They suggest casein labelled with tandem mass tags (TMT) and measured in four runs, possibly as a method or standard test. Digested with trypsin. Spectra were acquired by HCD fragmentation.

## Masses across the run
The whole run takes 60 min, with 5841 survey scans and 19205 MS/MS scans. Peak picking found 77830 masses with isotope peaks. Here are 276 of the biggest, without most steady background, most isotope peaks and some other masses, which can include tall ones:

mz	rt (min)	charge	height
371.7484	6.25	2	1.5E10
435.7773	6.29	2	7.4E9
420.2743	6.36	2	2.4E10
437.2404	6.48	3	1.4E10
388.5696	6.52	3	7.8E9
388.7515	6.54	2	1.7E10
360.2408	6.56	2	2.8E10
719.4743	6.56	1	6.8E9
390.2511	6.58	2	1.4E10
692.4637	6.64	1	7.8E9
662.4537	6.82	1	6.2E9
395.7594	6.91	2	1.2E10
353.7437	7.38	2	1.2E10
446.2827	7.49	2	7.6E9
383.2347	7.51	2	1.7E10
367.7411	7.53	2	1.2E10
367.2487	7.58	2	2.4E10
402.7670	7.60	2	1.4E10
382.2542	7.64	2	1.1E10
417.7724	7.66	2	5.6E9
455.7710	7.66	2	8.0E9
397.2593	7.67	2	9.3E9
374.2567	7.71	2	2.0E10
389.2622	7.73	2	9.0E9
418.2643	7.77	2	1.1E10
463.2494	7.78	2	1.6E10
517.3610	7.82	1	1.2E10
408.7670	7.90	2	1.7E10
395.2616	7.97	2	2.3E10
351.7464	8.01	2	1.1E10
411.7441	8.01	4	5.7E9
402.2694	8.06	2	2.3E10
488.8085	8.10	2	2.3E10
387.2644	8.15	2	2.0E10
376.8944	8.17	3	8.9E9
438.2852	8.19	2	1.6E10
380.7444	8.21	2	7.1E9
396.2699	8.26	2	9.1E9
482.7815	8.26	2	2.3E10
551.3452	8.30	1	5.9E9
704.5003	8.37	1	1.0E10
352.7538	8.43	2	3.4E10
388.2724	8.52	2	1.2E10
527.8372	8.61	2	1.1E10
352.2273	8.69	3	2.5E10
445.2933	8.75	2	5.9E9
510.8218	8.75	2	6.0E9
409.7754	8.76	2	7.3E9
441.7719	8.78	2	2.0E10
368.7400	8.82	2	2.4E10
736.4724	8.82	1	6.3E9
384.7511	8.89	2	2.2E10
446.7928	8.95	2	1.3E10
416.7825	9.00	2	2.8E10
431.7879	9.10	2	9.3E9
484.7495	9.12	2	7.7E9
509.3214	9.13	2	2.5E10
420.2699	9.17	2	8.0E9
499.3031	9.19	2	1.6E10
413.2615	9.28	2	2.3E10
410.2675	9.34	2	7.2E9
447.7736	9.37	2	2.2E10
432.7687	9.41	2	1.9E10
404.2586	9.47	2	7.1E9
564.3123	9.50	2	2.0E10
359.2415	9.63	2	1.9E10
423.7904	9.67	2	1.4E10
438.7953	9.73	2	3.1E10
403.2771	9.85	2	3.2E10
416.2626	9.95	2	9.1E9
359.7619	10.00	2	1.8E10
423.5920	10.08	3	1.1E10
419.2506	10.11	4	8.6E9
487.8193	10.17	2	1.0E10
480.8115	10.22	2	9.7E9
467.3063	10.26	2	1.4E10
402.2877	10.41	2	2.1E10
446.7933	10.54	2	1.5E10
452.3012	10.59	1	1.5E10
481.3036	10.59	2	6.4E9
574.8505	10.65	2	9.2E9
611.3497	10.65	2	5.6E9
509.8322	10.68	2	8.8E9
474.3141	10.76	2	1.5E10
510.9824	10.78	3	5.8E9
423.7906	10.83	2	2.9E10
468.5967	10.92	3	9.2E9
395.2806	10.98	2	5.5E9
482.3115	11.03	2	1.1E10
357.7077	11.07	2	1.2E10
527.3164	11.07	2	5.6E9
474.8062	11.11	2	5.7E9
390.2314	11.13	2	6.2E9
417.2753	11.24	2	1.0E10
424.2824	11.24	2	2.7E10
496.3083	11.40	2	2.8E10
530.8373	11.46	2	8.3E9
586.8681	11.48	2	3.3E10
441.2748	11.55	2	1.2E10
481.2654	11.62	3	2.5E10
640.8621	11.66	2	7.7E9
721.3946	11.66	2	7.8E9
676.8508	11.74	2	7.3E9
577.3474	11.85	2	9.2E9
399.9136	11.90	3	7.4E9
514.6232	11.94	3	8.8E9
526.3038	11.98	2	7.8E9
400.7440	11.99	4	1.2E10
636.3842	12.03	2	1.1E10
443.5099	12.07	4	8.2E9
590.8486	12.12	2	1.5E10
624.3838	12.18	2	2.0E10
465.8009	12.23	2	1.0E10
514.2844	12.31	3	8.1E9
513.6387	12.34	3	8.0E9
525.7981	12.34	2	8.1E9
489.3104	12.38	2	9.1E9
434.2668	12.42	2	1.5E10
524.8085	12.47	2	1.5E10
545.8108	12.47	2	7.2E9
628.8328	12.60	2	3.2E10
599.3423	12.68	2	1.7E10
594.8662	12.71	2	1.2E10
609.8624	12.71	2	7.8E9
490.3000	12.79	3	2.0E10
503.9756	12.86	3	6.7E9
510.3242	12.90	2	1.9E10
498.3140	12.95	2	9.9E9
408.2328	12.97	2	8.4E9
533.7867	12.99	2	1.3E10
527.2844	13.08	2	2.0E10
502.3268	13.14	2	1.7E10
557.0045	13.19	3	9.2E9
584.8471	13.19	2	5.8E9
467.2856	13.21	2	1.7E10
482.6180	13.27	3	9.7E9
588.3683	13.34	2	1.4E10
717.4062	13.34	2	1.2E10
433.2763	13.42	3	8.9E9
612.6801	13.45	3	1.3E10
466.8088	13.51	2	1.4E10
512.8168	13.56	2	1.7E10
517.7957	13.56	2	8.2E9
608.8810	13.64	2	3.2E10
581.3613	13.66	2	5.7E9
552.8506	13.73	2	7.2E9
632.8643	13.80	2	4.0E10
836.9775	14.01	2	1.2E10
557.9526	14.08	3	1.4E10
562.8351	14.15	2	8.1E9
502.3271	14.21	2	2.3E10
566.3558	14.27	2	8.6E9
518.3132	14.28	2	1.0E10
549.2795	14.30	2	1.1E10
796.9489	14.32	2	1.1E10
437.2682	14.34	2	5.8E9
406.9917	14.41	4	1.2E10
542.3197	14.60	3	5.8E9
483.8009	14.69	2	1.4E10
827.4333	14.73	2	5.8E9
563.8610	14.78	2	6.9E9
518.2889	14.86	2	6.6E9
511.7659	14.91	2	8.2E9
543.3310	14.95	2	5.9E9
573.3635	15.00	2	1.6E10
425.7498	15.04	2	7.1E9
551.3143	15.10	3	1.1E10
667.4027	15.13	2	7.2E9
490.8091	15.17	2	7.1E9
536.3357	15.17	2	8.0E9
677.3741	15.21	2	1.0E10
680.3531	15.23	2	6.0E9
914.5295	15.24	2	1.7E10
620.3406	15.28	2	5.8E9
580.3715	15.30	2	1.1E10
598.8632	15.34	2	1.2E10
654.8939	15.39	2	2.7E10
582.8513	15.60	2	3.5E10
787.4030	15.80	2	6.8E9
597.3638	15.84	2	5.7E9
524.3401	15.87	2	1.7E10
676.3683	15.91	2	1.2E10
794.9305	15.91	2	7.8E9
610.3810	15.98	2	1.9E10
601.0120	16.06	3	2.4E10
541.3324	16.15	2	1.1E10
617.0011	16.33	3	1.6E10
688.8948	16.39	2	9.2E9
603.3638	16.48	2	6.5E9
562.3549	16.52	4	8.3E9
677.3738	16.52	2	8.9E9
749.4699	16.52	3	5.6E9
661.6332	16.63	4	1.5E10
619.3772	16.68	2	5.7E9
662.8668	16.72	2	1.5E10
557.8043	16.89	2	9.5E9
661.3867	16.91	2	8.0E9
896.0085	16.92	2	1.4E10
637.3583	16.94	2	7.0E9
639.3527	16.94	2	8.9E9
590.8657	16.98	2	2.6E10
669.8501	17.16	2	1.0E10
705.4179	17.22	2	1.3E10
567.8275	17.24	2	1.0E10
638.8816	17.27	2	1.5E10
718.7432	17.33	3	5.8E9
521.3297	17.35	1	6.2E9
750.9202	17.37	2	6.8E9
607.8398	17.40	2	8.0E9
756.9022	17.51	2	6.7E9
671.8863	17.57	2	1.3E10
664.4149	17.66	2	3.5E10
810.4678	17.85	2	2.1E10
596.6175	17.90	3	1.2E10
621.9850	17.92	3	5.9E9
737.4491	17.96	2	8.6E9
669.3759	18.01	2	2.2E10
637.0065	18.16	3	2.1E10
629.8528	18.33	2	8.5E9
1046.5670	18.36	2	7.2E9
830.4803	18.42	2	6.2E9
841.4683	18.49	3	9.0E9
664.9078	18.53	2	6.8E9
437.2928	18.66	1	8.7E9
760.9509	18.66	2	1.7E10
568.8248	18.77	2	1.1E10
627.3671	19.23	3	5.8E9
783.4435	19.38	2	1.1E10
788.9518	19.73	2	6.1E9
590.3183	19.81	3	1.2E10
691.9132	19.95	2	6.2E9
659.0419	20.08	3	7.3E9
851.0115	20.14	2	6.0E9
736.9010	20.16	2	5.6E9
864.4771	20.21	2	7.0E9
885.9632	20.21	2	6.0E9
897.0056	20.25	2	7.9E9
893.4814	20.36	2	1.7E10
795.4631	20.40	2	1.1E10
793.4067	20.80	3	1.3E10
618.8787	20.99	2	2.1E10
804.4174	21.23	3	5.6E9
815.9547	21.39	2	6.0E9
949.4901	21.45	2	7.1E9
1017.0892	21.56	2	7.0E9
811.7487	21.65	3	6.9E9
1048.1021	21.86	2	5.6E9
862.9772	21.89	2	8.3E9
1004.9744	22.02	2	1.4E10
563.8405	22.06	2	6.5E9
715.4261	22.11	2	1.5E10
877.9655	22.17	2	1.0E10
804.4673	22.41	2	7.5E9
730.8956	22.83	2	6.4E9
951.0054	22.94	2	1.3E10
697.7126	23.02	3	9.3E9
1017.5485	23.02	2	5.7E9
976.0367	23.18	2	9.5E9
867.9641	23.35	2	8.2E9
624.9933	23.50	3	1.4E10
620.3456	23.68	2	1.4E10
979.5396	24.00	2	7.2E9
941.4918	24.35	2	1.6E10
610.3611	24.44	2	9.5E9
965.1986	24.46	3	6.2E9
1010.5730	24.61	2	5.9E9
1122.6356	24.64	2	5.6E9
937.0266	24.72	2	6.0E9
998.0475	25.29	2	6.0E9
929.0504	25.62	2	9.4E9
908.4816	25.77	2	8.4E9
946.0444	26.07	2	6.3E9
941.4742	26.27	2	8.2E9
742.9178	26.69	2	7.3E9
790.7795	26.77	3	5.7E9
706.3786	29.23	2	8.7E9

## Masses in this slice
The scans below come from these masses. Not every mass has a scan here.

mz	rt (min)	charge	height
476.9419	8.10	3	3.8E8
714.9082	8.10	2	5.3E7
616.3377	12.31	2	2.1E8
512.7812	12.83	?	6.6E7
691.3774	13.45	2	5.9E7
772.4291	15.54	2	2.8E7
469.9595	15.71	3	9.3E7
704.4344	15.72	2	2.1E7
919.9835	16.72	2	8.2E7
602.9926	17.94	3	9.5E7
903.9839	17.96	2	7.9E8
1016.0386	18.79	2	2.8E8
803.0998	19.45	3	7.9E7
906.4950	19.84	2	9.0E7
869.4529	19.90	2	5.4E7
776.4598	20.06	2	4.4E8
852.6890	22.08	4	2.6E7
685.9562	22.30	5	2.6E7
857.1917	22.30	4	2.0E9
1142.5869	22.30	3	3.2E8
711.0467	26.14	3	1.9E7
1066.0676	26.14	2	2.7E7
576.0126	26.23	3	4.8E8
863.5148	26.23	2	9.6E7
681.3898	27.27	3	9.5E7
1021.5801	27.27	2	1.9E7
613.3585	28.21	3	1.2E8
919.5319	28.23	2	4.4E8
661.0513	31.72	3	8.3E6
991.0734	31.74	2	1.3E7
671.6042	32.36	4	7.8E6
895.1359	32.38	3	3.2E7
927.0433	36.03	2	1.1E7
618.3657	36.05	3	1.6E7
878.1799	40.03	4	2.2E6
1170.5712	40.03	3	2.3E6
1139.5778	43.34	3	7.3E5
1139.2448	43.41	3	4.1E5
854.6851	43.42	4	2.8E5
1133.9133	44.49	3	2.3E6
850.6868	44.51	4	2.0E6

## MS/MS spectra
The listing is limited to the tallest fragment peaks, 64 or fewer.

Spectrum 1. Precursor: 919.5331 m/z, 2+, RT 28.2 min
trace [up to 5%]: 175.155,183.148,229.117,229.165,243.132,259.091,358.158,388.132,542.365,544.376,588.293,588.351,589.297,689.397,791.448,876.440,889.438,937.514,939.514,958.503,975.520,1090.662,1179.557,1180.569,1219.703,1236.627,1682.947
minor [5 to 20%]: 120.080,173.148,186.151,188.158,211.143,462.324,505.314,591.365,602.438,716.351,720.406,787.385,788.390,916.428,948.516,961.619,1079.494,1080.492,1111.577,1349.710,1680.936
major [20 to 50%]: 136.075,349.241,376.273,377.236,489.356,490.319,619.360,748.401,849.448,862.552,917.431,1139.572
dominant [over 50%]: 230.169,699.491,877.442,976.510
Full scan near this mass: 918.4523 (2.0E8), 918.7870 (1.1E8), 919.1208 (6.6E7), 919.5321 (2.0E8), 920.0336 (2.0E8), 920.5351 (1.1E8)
Suggested sequence: [TMT6plex]-FLEEEVYPLLK[TMT6plex]
Chance of being right: 99%
Ions assigned: 120.08 [F immonium], 136.08 [Y immonium], 183.15 [int PL-CO], 211.14 [int PL], 229.12 [int EV], 230.17 [whole tag], 243.13 [int LE], 259.09 [int EE], 349.24 [a1], 358.16 [int EEV], 376.27 [y1], 377.24 [b1], 388.13 [int EEE], 462.32 [a2], 489.36 [y2], 490.32 [b2], 591.37 [a3], 602.44 [y3], 619.36 [b3], 699.49 [y4], 720.41 [a4], 748.40 [b4], 849.45 [a5], 862.55 [y5], 877.44 [b5], 948.52 [a6], 958.50 [b6-H2O], 961.62 [y6], 976.51 [b6], 1090.66 [y7], 1111.58 [a7], 1139.57 [b7], 1219.70 [y8], 1236.63 [b8], 1349.71 [b9]

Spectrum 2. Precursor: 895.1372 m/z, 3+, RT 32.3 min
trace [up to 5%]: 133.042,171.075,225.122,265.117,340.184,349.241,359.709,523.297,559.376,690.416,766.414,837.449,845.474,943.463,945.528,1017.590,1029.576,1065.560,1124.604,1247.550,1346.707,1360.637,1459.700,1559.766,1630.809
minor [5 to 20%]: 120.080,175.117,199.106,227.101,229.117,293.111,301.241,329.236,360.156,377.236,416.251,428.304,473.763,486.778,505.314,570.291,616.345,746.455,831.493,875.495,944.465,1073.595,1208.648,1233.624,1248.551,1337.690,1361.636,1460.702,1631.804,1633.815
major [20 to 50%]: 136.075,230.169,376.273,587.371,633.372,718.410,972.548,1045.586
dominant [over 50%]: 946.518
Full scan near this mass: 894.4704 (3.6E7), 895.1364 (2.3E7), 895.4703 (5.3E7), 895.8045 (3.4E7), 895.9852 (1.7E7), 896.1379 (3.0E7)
Suggested sequence: [TMT6plex]-FPLMLDVYELC[Carbamidomethyl]TPELQEK[TMT6plex]
Chance of being right: 99%
Ions assigned: 120.08 [F immonium], 133.04 [C(cam) immonium], 136.08 [Y immonium], 199.11 [int TP], 227.10 [int PE], 229.12 [int LD], 230.17 [whole tag], 265.12 [int YE-CO], 293.11 [int YE], 340.18 [int PEL], 349.24 [a1], 360.16 [int MLD], 376.27 [y1], 377.24 [b1], 486.78 [y6(2+)], 505.31 [y2], 559.38 [a3], 570.29 [int PLMLD], 587.37 [b3], 616.35 [y3-NH3], 633.37 [y3], 690.42 [a4], 718.41 [b4], 746.46 [y4], 831.49 [b5], 875.50 [y5], 946.52 [b6], 972.55 [y6], 1017.59 [a7], 1045.59 [b7], 1073.60 [y7], 1208.65 [b8], 1233.62 [y8], 1337.69 [b9], 1346.71 [y9]

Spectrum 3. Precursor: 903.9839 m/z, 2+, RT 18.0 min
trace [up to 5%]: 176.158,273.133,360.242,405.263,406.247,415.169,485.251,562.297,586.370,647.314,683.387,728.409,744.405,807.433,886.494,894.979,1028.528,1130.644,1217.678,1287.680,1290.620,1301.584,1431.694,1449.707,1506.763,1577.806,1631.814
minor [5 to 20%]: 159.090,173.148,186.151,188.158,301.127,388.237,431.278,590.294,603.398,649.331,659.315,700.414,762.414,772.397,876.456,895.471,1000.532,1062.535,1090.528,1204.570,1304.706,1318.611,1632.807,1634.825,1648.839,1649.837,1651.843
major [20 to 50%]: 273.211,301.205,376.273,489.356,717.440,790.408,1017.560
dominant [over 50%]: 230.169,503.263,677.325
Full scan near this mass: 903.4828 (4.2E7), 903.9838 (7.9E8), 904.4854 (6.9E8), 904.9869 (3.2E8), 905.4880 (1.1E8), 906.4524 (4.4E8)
Suggested sequence: [TMT6plex]-ASDSSINWNNLK[TMT6plex]
Chance of being right: 99%
Ions assigned: 159.09 [W immonium], 230.17 [whole tag], 273.13 [int NW-CO], 273.21 [a1], 301.13 [int NW], 301.21 [b1], 360.24 [a2], 376.27 [y1], 388.24 [b2], 415.17 [int NWN], 485.25 [b3-H2O], 489.36 [y2], 503.26 [b3], 562.30 [a4], 586.37 [y3-NH3], 590.29 [b4], 603.40 [y3], 649.33 [a5], 659.32 [b5-H2O], 677.33 [b5], 700.41 [y4-NH3], 717.44 [y4], 762.41 [a6], 772.40 [b6-H2O], 790.41 [b6], 886.49 [y5-NH3], 894.98 [p-H2O(2+)], 895.47 [p-NH3(2+)], 1000.53 [y6-NH3], 1017.56 [y6], 1062.54 [a8], 1090.53 [b8], 1130.64 [y7], 1204.57 [b9], 1217.68 [y8], 1287.68 [y9-NH3], 1290.62 [a10], 1301.58 [b10-NH3], 1304.71 [y9], 1318.61 [b10], 1431.69 [b11], 1506.76 [y11]

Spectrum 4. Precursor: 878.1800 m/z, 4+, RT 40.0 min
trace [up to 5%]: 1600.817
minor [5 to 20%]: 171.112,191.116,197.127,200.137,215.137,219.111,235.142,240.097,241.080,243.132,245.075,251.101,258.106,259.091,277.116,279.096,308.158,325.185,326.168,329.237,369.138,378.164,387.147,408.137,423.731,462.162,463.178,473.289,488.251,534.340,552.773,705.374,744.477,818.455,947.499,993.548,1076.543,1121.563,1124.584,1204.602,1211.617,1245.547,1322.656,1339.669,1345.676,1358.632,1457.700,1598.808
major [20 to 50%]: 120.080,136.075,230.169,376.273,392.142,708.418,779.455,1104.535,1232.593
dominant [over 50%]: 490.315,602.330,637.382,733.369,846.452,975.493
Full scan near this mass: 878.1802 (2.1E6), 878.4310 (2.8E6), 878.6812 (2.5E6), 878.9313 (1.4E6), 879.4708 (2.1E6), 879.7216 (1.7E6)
Suggested sequence: [TMT6plex]-VGTDMLEEQITAFEDYVQSMDVAAFNK[TMT6plex]
Chance of being right: 99%
Ions assigned: 120.08 [F immonium], 136.08 [Y immonium], 171.11 [int VA], 191.12 [int AF-CO], 197.13 [int IT-H2O], 215.14 [int IT], 219.11 [int AF], 230.17 [whole tag], 240.10 [int EQ-H2O], 241.08 [int EE-H2O], 243.13 [int LE], 245.08 [int ED], 251.10 [int DY-CO], 258.11 [int EQ], 259.09 [int EE], 277.12 [int FE], 279.10 [int DY], 329.24 [b1], 369.14 [int EEQ-H2O], 376.27 [y1], 378.16 [int DYV], 387.15 [int EEQ], 392.14 [int FED], 408.14 [int EDY], 462.16 [int QSMD], 463.18 [int AFED], 473.29 [y2-NH3], 490.32 [y2], 602.33 [b4], 637.38 [y3], 705.37 [a5], 708.42 [y4], 733.37 [b5], 779.46 [y5], 818.46 [a6], 846.45 [b6], 947.50 [a7], 975.49 [b7], 993.55 [y7], 1076.54 [a8], 1104.54 [b8], 1124.58 [y8], 1204.60 [a9], 1211.62 [y9], 1232.59 [b9], 1322.66 [y10-NH3], 1339.67 [y10], 1345.68 [b10]

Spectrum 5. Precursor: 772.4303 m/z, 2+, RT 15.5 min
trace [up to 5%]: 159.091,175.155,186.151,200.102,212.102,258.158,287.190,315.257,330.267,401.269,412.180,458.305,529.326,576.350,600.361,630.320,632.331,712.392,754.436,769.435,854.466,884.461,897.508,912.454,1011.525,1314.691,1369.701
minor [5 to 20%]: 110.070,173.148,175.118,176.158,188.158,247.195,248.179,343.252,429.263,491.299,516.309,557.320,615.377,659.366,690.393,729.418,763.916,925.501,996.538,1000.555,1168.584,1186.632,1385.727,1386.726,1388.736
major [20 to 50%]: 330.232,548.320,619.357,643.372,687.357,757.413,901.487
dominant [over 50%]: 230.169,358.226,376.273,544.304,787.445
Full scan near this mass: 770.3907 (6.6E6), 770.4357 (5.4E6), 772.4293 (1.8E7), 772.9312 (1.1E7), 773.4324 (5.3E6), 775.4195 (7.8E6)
Suggested sequence: [TMT6plex]-QWVNPAAGDK[TMT6plex]
Chance of being right: 99%
Ions assigned: 159.09 [W immonium], 200.10 [int AAG], 212.10 [int NP], 230.17 [whole tag], 330.23 [a1], 358.23 [b1], 376.27 [y1], 412.18 [int PAAGD], 491.30 [y2], 516.31 [a2], 544.30 [b2], 548.32 [y3], 615.38 [a3], 619.36 [y4], 643.37 [b3], 690.39 [y5], 729.42 [a4], 757.41 [b4], 763.92 [p-NH3(2+)], 769.44 [y6-H2O], 787.45 [y6], 854.47 [b5], 884.46 [y7-NH3], 897.51 [a6], 901.49 [y7], 925.50 [b6], 996.54 [b7], 1000.56 [y8], 1168.58 [b9], 1186.63 [y9]

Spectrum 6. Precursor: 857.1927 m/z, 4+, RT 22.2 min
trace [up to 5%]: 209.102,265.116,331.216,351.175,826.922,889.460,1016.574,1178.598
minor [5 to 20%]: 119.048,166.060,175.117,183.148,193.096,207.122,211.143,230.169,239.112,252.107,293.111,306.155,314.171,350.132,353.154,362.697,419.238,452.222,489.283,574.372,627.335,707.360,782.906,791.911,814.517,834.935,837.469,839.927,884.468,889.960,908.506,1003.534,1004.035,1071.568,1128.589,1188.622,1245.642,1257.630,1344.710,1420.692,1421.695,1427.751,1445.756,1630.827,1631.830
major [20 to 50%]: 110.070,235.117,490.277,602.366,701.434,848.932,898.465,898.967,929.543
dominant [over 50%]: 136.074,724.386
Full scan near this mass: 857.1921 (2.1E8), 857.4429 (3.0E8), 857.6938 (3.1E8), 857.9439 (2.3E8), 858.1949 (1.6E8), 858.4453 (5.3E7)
Suggested sequence: [TMT6plex]-TTGIVLDSGDGVTHNVPIYEGYALPHAIMR
Chance of being right: 99%
Ions assigned: 110.07 [H immonium], 136.07 [Y immonium], 175.12 [y1], 183.15 [int PI-CO], 207.12 [int PH-CO], 209.10 [int HA], 211.14 [int PI], 230.17 [whole tag], 235.12 [int PH], 239.11 [int TH], 252.11 [int HN], 265.12 [int YE-CO], 293.11 [int YE], 306.16 [y2], 314.17 [y5(2+)], 331.22 [b1], 350.13 [int YEG], 351.18 [int HNV], 353.15 [int THN], 362.70 [y6(2+)], 419.24 [y3], 452.22 [int VTHN], 489.28 [b3], 490.28 [y4], 574.37 [a4], 602.37 [b4], 627.34 [y5], 701.43 [b5], 707.36 [y6-NH3], 724.39 [y6], 782.91 [b14-H2O(2+)], 791.91 [b14(2+)], 814.52 [b6], 837.47 [y7], 839.93 [b15-H2O(2+)], 848.93 [b15(2+)], 889.46 [b16-H2O(2+)], 889.96 [b16-NH3(2+)], 898.47 [b16(2+)], 898.97 [b16(2+)+i], 908.51 [y8], 929.54 [b7], 1003.53 [b18(2+)], 1004.04 [b18(2+)+i], 1016.57 [b8], 1071.57 [y9], 1128.59 [y10], 1188.62 [b10], 1245.64 [b11], 1257.63 [y11], 1344.71 [b12], 1420.69 [y12], 1421.70 [y12+i], 1427.75 [b13-H2O], 1445.76 [b13], 1630.83 [y14], 1631.83 [y14+i]

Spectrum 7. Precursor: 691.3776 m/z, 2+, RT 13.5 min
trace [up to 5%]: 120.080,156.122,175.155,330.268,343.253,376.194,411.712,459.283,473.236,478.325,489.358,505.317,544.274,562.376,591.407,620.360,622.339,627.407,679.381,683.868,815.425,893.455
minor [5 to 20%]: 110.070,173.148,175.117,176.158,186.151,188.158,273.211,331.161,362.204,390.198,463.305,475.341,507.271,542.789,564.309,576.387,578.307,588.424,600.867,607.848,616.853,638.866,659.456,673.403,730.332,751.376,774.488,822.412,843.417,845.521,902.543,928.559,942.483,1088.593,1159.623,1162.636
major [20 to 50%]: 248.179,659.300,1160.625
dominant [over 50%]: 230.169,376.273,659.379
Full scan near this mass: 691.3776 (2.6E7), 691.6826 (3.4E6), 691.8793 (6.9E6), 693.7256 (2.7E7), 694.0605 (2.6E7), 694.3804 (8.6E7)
Suggested sequence: [TMT6plex]-C[Carbamidomethyl]M[Oxidation]ADALVK[TMT6plex]
Chance of being right: 99%
Ions assigned: 230.17 [whole tag], 362.20 [a1], 376.27 [y1], 390.20 [b1], 473.24 [b2-CH4SO], 475.34 [y2], 544.27 [b3-CH4SO], 588.42 [y3], 659.30 [b4-CH4SO], 659.38 [p-CH4SO(2+)], 659.46 [y4], 730.33 [b5-CH4SO], 774.49 [y5], 843.42 [b6-CH4SO], 845.52 [y6], 928.56 [y7-CH4SO], 942.48 [b7-CH4SO]

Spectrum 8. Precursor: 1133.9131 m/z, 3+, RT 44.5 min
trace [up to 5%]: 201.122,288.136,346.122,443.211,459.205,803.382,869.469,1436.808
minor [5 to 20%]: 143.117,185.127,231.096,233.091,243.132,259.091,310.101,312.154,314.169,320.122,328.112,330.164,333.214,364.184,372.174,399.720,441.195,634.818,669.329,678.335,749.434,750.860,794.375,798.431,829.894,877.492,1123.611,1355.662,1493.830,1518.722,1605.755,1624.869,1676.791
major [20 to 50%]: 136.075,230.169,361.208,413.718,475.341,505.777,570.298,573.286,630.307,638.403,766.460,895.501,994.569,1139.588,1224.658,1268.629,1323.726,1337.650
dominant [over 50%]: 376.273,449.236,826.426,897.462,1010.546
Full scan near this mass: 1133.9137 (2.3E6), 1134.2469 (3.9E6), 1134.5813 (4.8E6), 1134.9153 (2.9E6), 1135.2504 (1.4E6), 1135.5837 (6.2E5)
Suggested sequence: [TMT6plex]-MPDGPVALEESYSAVMGIVTEVEQYVK[TMT6plex]
Chance of being right: 99%
Ions assigned: 136.08 [Y immonium], 185.13 [int AL], 201.12 [int VT], 230.17 [whole tag], 231.10 [int TE], 243.13 [int LE], 259.09 [int EE], 288.14 [int VMG], 312.15 [int VTE-H2O], 314.17 [int ALE], 328.11 [int EES-H2O], 330.16 [int VTE], 333.21 [a1], 346.12 [int EES], 361.21 [b1], 372.17 [int LEE], 376.27 [y1], 443.21 [int ALEE], 459.21 [int LEES], 475.34 [y2], 573.29 [b3], 630.31 [b4], 638.40 [y3], 749.43 [y4-NH3], 766.46 [y4], 798.43 [a6], 826.43 [b6], 869.47 [a7], 877.49 [y5-H2O], 895.50 [y5], 897.46 [b7], 994.57 [y6], 1010.55 [b8], 1123.61 [y7], 1139.59 [b9], 1224.66 [y8], 1268.63 [b10], 1323.73 [y9], 1337.65 [b11-H2O], 1355.66 [b11], 1436.81 [y10], 1493.83 [y11], 1518.72 [b12], 1605.76 [b13], 1624.87 [y12], 1676.79 [b14]

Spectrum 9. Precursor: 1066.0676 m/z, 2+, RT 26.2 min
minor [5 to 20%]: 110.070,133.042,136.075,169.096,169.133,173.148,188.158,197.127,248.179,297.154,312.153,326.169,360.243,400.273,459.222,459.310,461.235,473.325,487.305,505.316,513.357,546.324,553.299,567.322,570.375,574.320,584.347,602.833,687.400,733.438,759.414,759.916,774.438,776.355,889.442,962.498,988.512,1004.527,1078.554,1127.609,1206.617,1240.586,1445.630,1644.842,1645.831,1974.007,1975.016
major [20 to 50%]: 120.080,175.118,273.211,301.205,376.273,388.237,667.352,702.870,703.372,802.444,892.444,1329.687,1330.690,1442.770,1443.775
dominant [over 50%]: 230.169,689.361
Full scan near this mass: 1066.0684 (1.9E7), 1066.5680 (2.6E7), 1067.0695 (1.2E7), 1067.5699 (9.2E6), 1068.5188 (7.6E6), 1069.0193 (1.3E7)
Suggested sequence: [TMT6plex]-ASVSDLPVELC[Carbamidomethyl]FPAQLR
Chance of being right: 99%
Ions assigned: 120.08 [F immonium], 133.04 [C(cam) immonium], 175.12 [y1], 230.17 [whole tag], 273.21 [a1], 297.15 [int PAQ], 301.21 [b1], 326.17 [int DLP], 360.24 [a2], 388.24 [b2], 459.31 [a3], 487.31 [b3], 567.32 [y5-NH3], 584.35 [y5], 689.36 [b5], 802.44 [b6], 1004.53 [y8], 1127.61 [b9], 1329.69 [y11], 1330.69 [y11+i], 1442.77 [y12], 1443.78 [y12+i], 1644.84 [b13]
Likely also present: [TMT6plex]-AC[Carbamidomethyl]LISMGYDLGEAEFAR (2+, m/z 1066.51): 461.24 [b2], 574.32 [b3], 687.40 [b4], 892.44 [y8], 962.50 [b7], 1240.59 [b9], 1445.63 [y13]

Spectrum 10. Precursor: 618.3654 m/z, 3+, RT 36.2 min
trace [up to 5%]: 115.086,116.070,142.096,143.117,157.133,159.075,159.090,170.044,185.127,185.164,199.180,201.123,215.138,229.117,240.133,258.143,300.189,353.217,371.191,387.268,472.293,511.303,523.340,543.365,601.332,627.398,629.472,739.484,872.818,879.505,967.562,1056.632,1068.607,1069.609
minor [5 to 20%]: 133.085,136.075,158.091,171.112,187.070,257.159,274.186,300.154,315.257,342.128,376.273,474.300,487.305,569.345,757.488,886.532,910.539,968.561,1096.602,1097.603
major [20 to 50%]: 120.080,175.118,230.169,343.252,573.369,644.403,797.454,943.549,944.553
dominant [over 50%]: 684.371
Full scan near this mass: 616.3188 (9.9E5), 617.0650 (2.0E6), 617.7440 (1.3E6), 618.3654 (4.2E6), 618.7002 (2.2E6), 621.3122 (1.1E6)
Suggested sequence: [TMT6plex]-IPEDILGEIAVSIVR
Chance of being right: 99%
Ions assigned: 143.12 [int LG-CO], 157.13 [int IA-CO], 158.09 [y1-NH3], 159.08 [int GE-CO], 171.11 [int LG], 175.12 [y1], 185.13 [int IA], 187.07 [int GE], 201.12 [int SI], 229.12 [int DI], 230.17 [whole tag], 240.13 [int AVS-H2O], 257.16 [y2-NH3], 258.14 [int AVS], 274.19 [y2], 300.15 [int LGE], 300.19 [int VSI], 315.26 [a1], 342.13 [int PED], 343.25 [b1], 371.19 [int GEIA], 387.27 [y3], 474.30 [y4], 569.35 [b3], 573.37 [y5], 644.40 [y6], 684.37 [b4], 739.48 [y7-H2O], 757.49 [y7], 797.45 [b5], 886.53 [y8], 910.54 [b6], 943.55 [y9], 967.56 [b7], 1056.63 [y10], 1068.61 [a8], 1069.61 [a8+i], 1096.60 [b8]

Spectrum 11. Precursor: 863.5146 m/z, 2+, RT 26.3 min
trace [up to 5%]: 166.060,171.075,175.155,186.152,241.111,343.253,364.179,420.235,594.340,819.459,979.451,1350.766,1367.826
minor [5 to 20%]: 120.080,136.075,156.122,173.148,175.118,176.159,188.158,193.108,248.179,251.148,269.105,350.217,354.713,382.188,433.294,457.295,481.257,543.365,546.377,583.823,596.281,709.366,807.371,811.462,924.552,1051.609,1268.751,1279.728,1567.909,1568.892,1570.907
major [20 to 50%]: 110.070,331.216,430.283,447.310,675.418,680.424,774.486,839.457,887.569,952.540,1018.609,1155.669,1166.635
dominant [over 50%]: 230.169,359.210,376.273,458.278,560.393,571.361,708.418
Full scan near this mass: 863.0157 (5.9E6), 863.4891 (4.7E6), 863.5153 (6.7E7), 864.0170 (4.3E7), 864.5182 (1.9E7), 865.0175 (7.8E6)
Suggested sequence: [TMT6plex]-EVLHMLVDLAK[TMT6plex]
Chance of being right: 99%
Ions assigned: 110.07 [H immonium], 230.17 [whole tag], 241.11 [int HM-CO], 251.15 [int LH], 269.11 [int HM], 331.22 [a1], 350.22 [int VLH], 359.21 [b1], 376.27 [y1], 382.19 [int LHM], 420.24 [b5(2+)], 430.28 [a2], 447.31 [y2], 458.28 [b2], 481.26 [int VLHM], 543.37 [a3], 560.39 [y3], 571.36 [b3], 583.82 [b8(2+)], 675.42 [y4], 680.42 [a4], 708.42 [b4], 774.49 [y5], 811.46 [a5], 839.46 [b5], 887.57 [y6], 924.55 [a6], 952.54 [b6], 1018.61 [y7], 1051.61 [b7], 1155.67 [y8], 1166.64 [b8], 1268.75 [y9], 1279.73 [b9], 1350.77 [b10], 1367.83 [y10]

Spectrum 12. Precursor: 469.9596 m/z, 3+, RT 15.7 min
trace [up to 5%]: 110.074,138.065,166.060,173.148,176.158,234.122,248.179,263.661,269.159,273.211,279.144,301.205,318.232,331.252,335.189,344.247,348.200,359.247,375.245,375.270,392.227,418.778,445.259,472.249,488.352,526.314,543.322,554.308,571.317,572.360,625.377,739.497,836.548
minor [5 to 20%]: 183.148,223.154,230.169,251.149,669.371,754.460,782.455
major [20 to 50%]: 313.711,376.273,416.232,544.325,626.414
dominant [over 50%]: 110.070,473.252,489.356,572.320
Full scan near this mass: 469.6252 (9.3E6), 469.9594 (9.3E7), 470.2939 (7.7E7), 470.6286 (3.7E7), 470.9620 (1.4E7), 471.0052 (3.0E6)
Suggested sequence: [TMT6plex]-ADGVPIHLK[TMT6plex]
Chance of being right: 99%
Ions assigned: 110.07 [H immonium], 223.15 [int IH-CO], 230.17 [whole tag], 251.15 [int IH], 273.21 [a1], 301.21 [b1], 313.71 [y3(2+)], 348.20 [int PIH], 359.25 [y1-NH3], 376.27 [y1], 416.23 [b2], 418.78 [y5(2+)], 445.26 [a3], 473.25 [b3], 489.36 [y2], 544.33 [a4], 554.31 [b4-H2O], 572.32 [b4], 626.41 [y3], 669.37 [b5], 739.50 [y4], 754.46 [a6], 782.46 [b6], 836.55 [y5]

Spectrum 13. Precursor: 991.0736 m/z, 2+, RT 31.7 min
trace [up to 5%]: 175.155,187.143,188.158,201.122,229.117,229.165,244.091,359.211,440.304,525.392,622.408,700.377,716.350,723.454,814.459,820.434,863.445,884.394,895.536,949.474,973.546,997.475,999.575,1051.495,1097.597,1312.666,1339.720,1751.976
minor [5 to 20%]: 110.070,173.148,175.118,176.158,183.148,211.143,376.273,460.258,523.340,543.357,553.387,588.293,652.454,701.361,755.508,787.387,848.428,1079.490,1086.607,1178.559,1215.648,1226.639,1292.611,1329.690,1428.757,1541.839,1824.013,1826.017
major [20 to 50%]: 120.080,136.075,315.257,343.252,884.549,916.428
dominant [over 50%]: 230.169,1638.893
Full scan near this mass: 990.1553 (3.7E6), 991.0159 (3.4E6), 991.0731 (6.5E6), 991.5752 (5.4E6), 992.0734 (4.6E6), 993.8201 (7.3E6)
Suggested sequence: [TMT6plex]-LPIVNESDELVAIIAR
Chance of being right: 99%
Ions assigned: 175.12 [y1], 183.15 [int PI-CO], 211.14 [int PI], 230.17 [whole tag], 244.09 [int NE], 315.26 [a1], 343.25 [b1], 440.30 [b2], 525.39 [a3], 543.36 [y5], 553.39 [b3], 652.45 [b4], 755.51 [y7], 884.55 [y8], 895.54 [b6], 999.58 [y9], 1086.61 [y10], 1097.60 [b8], 1215.65 [y11], 1226.64 [b9], 1312.67 [y12-NH3], 1329.69 [y12], 1339.72 [b10], 1428.76 [y13], 1541.84 [y14], 1638.89 [y15]

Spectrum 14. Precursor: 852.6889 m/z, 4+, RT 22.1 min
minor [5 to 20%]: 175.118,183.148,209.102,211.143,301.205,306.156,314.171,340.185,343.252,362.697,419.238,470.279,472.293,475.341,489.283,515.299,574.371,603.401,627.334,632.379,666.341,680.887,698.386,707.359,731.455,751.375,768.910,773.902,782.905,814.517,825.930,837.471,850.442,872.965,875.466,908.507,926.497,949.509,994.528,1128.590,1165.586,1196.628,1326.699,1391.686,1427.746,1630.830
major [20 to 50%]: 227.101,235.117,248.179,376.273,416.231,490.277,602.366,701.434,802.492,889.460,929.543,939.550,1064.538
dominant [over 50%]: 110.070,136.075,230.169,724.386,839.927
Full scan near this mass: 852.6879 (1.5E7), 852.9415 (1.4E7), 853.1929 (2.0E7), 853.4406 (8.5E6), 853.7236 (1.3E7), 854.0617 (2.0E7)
Suggested sequence: [TMT6plex]-TTGIVLDS[Dehydrated]GDGVTHNVPIYEGYALPHAIMR
Chance of being right: 45%
Runners-up: [TMT6plex]-TTGIVLDSGD[Dehydrated]GVTHNVPIYEGYALPHAIMR 25%; [TMT6plex]-TTGIVLDSGDGVT[Dehydrated]HNVPIYEGYALPHAIMR 15%
Ions assigned for the leading candidate: 110.07 [H immonium], 136.08 [Y immonium], 175.12 [y1], 183.15 [int PI-CO], 209.10 [int HA], 211.14 [int PI], 230.17 [whole tag], 235.12 [int PH], 306.16 [y2], 314.17 [y5(2+)], 362.70 [y6(2+)], 419.24 [y3], 489.28 [b3], 490.28 [y4], 574.37 [a4], 602.37 [b4], 627.33 [y5], 701.43 [b5], 707.36 [y6-NH3], 724.39 [y6], 773.90 [b14-H2O(2+)], 782.91 [b14(2+)], 814.52 [b6], 837.47 [y7], 839.93 [b15(2+)], 889.46 [b16(2+)], 908.51 [y8], 929.54 [b7], 994.53 [b18(2+)], 1128.59 [y10], 1326.70 [b12], 1427.75 [b13], 1630.83 [y14]

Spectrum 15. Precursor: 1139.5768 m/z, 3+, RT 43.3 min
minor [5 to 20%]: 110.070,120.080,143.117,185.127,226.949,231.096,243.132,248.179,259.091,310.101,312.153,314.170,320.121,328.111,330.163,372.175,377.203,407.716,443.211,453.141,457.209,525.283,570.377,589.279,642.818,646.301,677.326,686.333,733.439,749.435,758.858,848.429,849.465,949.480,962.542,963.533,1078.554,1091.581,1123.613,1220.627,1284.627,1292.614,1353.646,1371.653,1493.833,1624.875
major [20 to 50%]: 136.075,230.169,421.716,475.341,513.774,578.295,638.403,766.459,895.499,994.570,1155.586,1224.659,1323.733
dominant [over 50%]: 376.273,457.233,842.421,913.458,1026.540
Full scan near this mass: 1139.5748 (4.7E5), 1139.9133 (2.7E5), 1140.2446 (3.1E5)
Suggested sequence: [TMT6plex]-M[Oxidation]PDGPVALEESYSAVMGIVTEVEQYVK[TMT6plex] as its M+1 isotope
Chance of being right: 98%
Ions assigned: 136.08 [Y immonium], 185.13 [int AL], 230.17 [whole tag], 231.10 [int TE], 243.13 [int LE], 259.09 [int EE], 312.15 [int VTE-H2O], 314.17 [int ALE], 330.16 [int VTE], 372.18 [int LEE], 376.27 [y1], 377.20 [b1], 443.21 [int ALEE], 475.34 [y2], 525.28 [b3-CH4SO], 589.28 [b3], 638.40 [y3], 646.30 [b4], 749.44 [y4-NH3], 766.46 [y4], 842.42 [b6], 849.47 [b7-CH4SO], 895.50 [y5], 913.46 [b7], 962.54 [b8-CH4SO], 994.57 [y6], 1026.54 [b8], 1091.58 [b9-CH4SO], 1123.61 [y7], 1155.59 [b9], 1220.63 [b10-CH4SO], 1224.66 [y8], 1284.63 [b10], 1323.73 [y9], 1353.65 [b11-H2O], 1371.65 [b11], 1493.83 [y11], 1624.88 [y12]

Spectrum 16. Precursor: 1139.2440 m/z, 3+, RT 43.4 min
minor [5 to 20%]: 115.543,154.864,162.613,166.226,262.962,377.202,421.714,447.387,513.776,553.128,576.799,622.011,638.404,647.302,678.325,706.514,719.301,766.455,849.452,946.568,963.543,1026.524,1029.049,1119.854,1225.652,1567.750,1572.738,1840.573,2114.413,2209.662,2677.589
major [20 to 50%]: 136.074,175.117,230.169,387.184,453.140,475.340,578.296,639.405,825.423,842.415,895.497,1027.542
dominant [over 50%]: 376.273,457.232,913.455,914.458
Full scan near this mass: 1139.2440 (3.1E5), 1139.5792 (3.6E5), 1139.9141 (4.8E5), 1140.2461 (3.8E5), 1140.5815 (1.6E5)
Relative to scan 8, this peptide measures about 15.99 Da heavier. The peaks in common include that scan's y1, y2, y3, y4 and y5. Shifted by that mass: scan 8's b1 to 377.20, b6 to 842.42, b7 to 913.46, b8 to 1026.52.
Suggested sequence: [TMT6plex]-M[Oxidation]PDGPVALEESYSAVMGIVTEVEQYVK[TMT6plex]
Chance of being right: 90%
Ions assigned: 136.07 [Y immonium], 230.17 [whole tag], 376.27 [y1], 377.20 [b1], 475.34 [y2], 638.40 [y3], 766.46 [y4], 842.42 [b6], 849.45 [b7-CH4SO], 895.50 [y5], 913.46 [b7], 914.46 [b7+i], 1026.52 [b8]

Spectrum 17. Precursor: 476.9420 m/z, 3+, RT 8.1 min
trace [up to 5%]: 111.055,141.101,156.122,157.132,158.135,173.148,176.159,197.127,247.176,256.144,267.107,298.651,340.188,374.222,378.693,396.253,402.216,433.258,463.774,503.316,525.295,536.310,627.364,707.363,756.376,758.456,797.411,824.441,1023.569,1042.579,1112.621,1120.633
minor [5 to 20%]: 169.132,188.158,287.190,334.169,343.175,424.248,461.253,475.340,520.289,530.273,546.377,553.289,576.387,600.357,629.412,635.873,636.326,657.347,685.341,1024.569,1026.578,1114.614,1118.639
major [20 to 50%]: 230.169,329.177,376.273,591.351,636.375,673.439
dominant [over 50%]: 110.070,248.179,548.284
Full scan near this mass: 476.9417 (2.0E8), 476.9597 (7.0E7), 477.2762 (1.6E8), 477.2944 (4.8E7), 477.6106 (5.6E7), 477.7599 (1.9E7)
Suggested sequence: [TMT6plex]-GSSSHAPVTK[TMT6plex]
Chance of being right: 98%
Ions assigned: 110.07 [H immonium], 230.17 [whole tag], 287.19 [b1], 334.17 [b5-H2O(2+)], 343.18 [b5(2+)], 374.22 [b2], 376.27 [y1], 378.69 [b6(2+)], 433.26 [a3], 461.25 [b3], 520.29 [a4], 530.27 [b4-H2O], 548.28 [b4], 576.39 [y3], 657.35 [a5], 673.44 [y4], 685.34 [b5], 756.38 [b6]

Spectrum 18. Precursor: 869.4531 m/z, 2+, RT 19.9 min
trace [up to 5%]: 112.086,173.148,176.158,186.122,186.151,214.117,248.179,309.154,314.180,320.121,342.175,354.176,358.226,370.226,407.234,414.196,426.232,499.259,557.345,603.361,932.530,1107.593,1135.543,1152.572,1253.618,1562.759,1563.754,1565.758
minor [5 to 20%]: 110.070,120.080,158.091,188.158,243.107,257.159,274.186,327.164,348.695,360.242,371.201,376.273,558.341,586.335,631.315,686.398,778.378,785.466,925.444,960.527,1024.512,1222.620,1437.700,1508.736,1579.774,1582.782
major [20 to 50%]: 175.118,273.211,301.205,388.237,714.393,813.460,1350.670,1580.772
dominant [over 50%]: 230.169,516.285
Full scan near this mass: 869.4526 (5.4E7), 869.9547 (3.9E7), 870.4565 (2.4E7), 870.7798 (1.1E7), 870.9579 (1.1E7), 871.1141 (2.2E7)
Suggested sequence: [TMT6plex]-ASPTQVFFDGANVR
Chance of being right: 99%
Ions assigned: 112.09 [R-NH3 immonium], 120.08 [F immonium], 158.09 [y1-NH3], 175.12 [y1], 186.12 [int NV-CO], 214.12 [int NV], 230.17 [whole tag], 243.11 [int GAN], 257.16 [y2-NH3], 273.21 [a1], 274.19 [y2], 301.21 [b1], 309.15 [int PTQ-H2O], 320.12 [int FDG], 327.16 [int PTQ], 342.18 [int GANV], 360.24 [a2], 370.23 [b2-H2O], 371.20 [y3-NH3], 388.24 [b2], 414.20 [int SPTQ], 426.23 [int PTQV], 499.26 [y5-NH3], 516.29 [y5], 558.34 [a4], 586.34 [b4], 631.32 [y6], 686.40 [a5], 714.39 [b5], 778.38 [y7], 785.47 [a6], 813.46 [b6], 925.44 [y8], 932.53 [a7], 960.53 [b7], 1024.51 [y9], 1107.59 [b8], 1135.54 [y10-NH3], 1152.57 [y10], 1222.62 [b9], 1253.62 [y11], 1350.67 [b11], 1437.70 [y13]

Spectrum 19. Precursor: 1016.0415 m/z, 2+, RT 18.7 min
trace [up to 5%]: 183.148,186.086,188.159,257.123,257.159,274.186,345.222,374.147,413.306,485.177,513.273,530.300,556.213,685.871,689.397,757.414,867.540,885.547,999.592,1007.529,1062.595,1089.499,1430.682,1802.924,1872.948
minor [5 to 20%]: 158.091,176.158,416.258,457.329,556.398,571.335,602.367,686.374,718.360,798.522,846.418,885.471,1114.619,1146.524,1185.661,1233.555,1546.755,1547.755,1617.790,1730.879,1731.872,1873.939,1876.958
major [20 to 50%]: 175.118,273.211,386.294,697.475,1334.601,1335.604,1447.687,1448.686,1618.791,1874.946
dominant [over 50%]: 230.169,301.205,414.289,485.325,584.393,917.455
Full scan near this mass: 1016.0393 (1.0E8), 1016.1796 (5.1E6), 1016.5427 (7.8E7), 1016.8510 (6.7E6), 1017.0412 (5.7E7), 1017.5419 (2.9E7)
Suggested sequence: [TMT6plex]-AIAVLTSGGDAQGMNAAVR
Chance of being right: 99%
Ions assigned: 158.09 [y1-NH3], 175.12 [y1], 186.09 [int QG], 230.17 [whole tag], 257.12 [int AQG], 257.16 [y2-NH3], 273.21 [a1], 274.19 [y2], 301.21 [b1], 345.22 [y3], 374.15 [int GMNA], 386.29 [a2], 414.29 [b2], 416.26 [y4], 457.33 [a3], 485.33 [b3], 513.27 [y5-NH3], 530.30 [y5], 556.40 [a4], 584.39 [b4], 697.48 [b5], 718.36 [y7], 798.52 [b6], 846.42 [y8], 867.54 [b7-H2O], 885.55 [b7], 917.46 [y9], 999.59 [b9], 1007.53 [p-NH3(2+)], 1089.50 [y11], 1114.62 [b10], 1146.52 [y12], 1185.66 [b11], 1233.56 [y13], 1334.60 [y14], 1335.60 [y14+i], 1447.69 [y15], 1448.69 [y15+i], 1546.76 [y16], 1547.76 [y16+i], 1617.79 [y17], 1618.79 [y17+i], 1730.88 [y18], 1731.87 [y18+i]

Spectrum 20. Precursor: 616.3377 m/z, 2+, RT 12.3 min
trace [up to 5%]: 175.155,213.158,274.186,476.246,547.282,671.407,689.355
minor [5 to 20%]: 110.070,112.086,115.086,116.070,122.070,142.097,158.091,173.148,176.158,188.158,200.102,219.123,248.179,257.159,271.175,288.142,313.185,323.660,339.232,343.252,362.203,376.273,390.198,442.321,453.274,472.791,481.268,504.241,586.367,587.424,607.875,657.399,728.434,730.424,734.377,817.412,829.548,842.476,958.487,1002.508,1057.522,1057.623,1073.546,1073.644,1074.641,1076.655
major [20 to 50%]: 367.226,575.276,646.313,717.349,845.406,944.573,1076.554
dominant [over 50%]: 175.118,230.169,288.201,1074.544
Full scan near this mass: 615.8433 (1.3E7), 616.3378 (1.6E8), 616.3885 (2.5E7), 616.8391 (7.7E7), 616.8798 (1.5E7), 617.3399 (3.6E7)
Suggested sequence: [TMT6plex]-C[Carbamidomethyl]NAAAQLVR
Chance of being right: 99%
Ions assigned: 112.09 [R-NH3 immonium], 158.09 [y1-NH3], 175.12 [y1], 230.17 [whole tag], 257.16 [y2-NH3], 274.19 [y2], 313.19 [int AQL], 362.20 [a1], 390.20 [b1], 476.25 [a2], 504.24 [b2], 547.28 [a3], 575.28 [b3], 586.37 [y5], 646.31 [b4], 657.40 [y6], 689.36 [a5], 717.35 [b5], 728.43 [y7], 817.41 [a6], 842.48 [y8], 845.41 [b6], 958.49 [b7]

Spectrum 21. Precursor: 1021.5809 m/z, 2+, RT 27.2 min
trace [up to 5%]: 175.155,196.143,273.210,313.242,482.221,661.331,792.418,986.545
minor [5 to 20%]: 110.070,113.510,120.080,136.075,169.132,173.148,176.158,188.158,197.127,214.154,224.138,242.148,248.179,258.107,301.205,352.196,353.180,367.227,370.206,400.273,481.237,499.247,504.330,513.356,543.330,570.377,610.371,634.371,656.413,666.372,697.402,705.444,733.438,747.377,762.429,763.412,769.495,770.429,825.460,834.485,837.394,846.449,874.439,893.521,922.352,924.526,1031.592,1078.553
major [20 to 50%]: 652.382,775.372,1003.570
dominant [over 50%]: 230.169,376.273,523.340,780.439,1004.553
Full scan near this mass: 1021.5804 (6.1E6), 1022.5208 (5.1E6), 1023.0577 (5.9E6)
Suggested sequence: [TMT6plex]-ALELLFDQLHEGAK[TMT6plex]
Chance of being right: 99%
Ions assigned: 110.07 [H immonium], 120.08 [F immonium], 230.17 [whole tag], 273.21 [a1], 301.21 [b1], 376.27 [y1], 504.33 [y3], 543.33 [b3], 656.41 [b4], 769.50 [b5], 770.43 [y5], 1031.59 [b7]

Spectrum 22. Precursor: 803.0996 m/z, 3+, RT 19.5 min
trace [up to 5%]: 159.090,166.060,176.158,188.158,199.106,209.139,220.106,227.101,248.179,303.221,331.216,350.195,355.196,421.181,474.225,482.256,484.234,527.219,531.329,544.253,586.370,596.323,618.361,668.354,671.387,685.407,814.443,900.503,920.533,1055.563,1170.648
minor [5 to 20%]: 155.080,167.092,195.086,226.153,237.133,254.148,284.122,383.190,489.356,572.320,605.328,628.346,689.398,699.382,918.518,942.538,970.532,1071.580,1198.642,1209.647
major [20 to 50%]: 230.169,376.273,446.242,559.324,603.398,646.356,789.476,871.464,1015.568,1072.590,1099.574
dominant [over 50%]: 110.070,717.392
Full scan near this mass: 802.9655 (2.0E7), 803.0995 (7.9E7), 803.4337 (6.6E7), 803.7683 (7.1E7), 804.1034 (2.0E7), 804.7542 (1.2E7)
Suggested sequence: [TMT6plex]-TDISAPGVEVHGPEWNLK[TMT6plex]
Chance of being right: 99%
Ions assigned: 110.07 [H immonium], 155.08 [int PG], 159.09 [W immonium], 167.09 [int HG-CO], 195.09 [int HG], 199.11 [int PE-CO], 209.14 [int VH-CO], 227.10 [int PE], 230.17 [whole tag], 237.13 [int VH], 254.15 [int PGV], 284.12 [int GPE], 303.22 [a1], 331.22 [b1], 376.27 [y1], 383.19 [int PGVE], 421.18 [int HGPE], 446.24 [b2], 482.26 [int PGVEV], 489.36 [y2], 527.22 [int PEWN], 531.33 [a3], 559.32 [b3], 586.37 [y3-NH3], 596.32 [y8-H2O(2+)], 603.40 [y3], 605.33 [y8(2+)], 618.36 [a4], 628.35 [b4-H2O], 646.36 [b4], 668.35 [b11(2+)], 689.40 [a5], 699.38 [b5-H2O], 717.39 [b5], 789.48 [y4], 814.44 [b6], 871.46 [b7], 900.50 [y5-H2O], 918.52 [y5], 942.54 [a8], 970.53 [b8], 1015.57 [y6], 1055.56 [y7-NH3], 1071.58 [a9], 1072.59 [y7], 1099.57 [b9], 1170.65 [a10], 1198.64 [b10], 1209.65 [y8]

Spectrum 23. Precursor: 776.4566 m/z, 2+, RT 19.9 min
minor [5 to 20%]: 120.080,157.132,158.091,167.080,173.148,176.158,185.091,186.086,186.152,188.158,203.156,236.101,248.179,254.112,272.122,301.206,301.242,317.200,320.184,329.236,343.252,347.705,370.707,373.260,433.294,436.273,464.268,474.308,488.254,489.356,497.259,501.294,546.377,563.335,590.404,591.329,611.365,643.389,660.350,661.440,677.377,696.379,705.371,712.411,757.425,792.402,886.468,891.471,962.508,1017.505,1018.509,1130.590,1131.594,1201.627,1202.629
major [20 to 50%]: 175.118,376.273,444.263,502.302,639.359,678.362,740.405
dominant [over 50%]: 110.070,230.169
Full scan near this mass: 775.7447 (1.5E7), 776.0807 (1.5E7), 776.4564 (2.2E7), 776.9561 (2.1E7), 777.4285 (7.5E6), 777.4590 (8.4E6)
Suggested sequence: [TMT6plex]-SFVDNVATLK[TMT6plex]
Chance of being right: 99%
Ions assigned: 120.08 [F immonium], 230.17 [whole tag], 317.20 [b1], 376.27 [y1], 436.27 [a2], 464.27 [b2], 489.36 [y2], 563.34 [b3], 590.40 [y3], 660.35 [b4-H2O], 661.44 [y4], 678.36 [b4], 792.40 [b5], 891.47 [b6], 962.51 [b7]

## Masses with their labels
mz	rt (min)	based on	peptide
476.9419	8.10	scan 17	[TMT6plex]-GSSSHAPVTK[TMT6plex]
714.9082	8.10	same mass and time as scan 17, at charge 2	[TMT6plex]-GSSSHAPVTK[TMT6plex]
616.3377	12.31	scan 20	[TMT6plex]-C[Carbamidomethyl]NAAAQLVR
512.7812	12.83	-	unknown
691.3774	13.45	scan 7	[TMT6plex]-C[Carbamidomethyl]M[Oxidation]ADALVK[TMT6plex]
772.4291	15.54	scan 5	[TMT6plex]-QWVNPAAGDK[TMT6plex]
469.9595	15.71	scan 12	[TMT6plex]-ADGVPIHLK[TMT6plex]
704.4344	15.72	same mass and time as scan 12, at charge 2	[TMT6plex]-ADGVPIHLK[TMT6plex]
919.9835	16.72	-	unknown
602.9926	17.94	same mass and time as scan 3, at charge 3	[TMT6plex]-ASDSSINWNNLK[TMT6plex]
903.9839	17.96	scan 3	[TMT6plex]-ASDSSINWNNLK[TMT6plex]
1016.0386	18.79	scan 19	[TMT6plex]-AIAVLTSGGDAQGMNAAVR
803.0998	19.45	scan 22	[TMT6plex]-TDISAPGVEVHGPEWNLK[TMT6plex]
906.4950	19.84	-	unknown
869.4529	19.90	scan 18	[TMT6plex]-ASPTQVFFDGANVR
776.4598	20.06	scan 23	[TMT6plex]-SFVDNVATLK[TMT6plex]
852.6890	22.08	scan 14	[TMT6plex]-TTGIVLDS[Dehydrated]GDGVTHNVPIYEGYALPHAIMR (site uncertain)
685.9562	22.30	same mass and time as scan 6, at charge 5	[TMT6plex]-TTGIVLDSGDGVTHNVPIYEGYALPHAIMR
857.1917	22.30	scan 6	[TMT6plex]-TTGIVLDSGDGVTHNVPIYEGYALPHAIMR
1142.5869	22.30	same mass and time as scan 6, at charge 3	[TMT6plex]-TTGIVLDSGDGVTHNVPIYEGYALPHAIMR
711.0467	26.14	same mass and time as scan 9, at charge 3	[TMT6plex]-ASVSDLPVELC[Carbamidomethyl]FPAQLR
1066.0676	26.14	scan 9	[TMT6plex]-ASVSDLPVELC[Carbamidomethyl]FPAQLR
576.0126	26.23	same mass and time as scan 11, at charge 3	[TMT6plex]-EVLHMLVDLAK[TMT6plex]
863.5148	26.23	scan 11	[TMT6plex]-EVLHMLVDLAK[TMT6plex]
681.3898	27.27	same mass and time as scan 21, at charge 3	[TMT6plex]-ALELLFDQLHEGAK[TMT6plex]
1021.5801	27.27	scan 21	[TMT6plex]-ALELLFDQLHEGAK[TMT6plex]
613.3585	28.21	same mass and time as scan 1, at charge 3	[TMT6plex]-FLEEEVYPLLK[TMT6plex]
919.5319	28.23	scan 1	[TMT6plex]-FLEEEVYPLLK[TMT6plex]
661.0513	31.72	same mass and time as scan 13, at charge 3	[TMT6plex]-LPIVNESDELVAIIAR
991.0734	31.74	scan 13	[TMT6plex]-LPIVNESDELVAIIAR
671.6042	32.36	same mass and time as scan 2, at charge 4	[TMT6plex]-FPLMLDVYELC[Carbamidomethyl]TPELQEK[TMT6plex]
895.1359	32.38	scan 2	[TMT6plex]-FPLMLDVYELC[Carbamidomethyl]TPELQEK[TMT6plex]
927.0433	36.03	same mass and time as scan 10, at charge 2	[TMT6plex]-IPEDILGEIAVSIVR
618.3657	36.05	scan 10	[TMT6plex]-IPEDILGEIAVSIVR
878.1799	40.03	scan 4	[TMT6plex]-VGTDMLEEQITAFEDYVQSMDVAAFNK[TMT6plex]
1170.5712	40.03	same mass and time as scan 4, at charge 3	[TMT6plex]-VGTDMLEEQITAFEDYVQSMDVAAFNK[TMT6plex]
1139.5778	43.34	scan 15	[TMT6plex]-M[Oxidation]PDGPVALEESYSAVMGIVTEVEQYVK[TMT6plex] as its M+1 isotope
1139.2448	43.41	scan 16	[TMT6plex]-M[Oxidation]PDGPVALEESYSAVMGIVTEVEQYVK[TMT6plex]
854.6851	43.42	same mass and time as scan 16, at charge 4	[TMT6plex]-M[Oxidation]PDGPVALEESYSAVMGIVTEVEQYVK[TMT6plex]
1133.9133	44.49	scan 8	[TMT6plex]-MPDGPVALEESYSAVMGIVTEVEQYVK[TMT6plex]
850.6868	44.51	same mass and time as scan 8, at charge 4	[TMT6plex]-MPDGPVALEESYSAVMGIVTEVEQYVK[TMT6plex]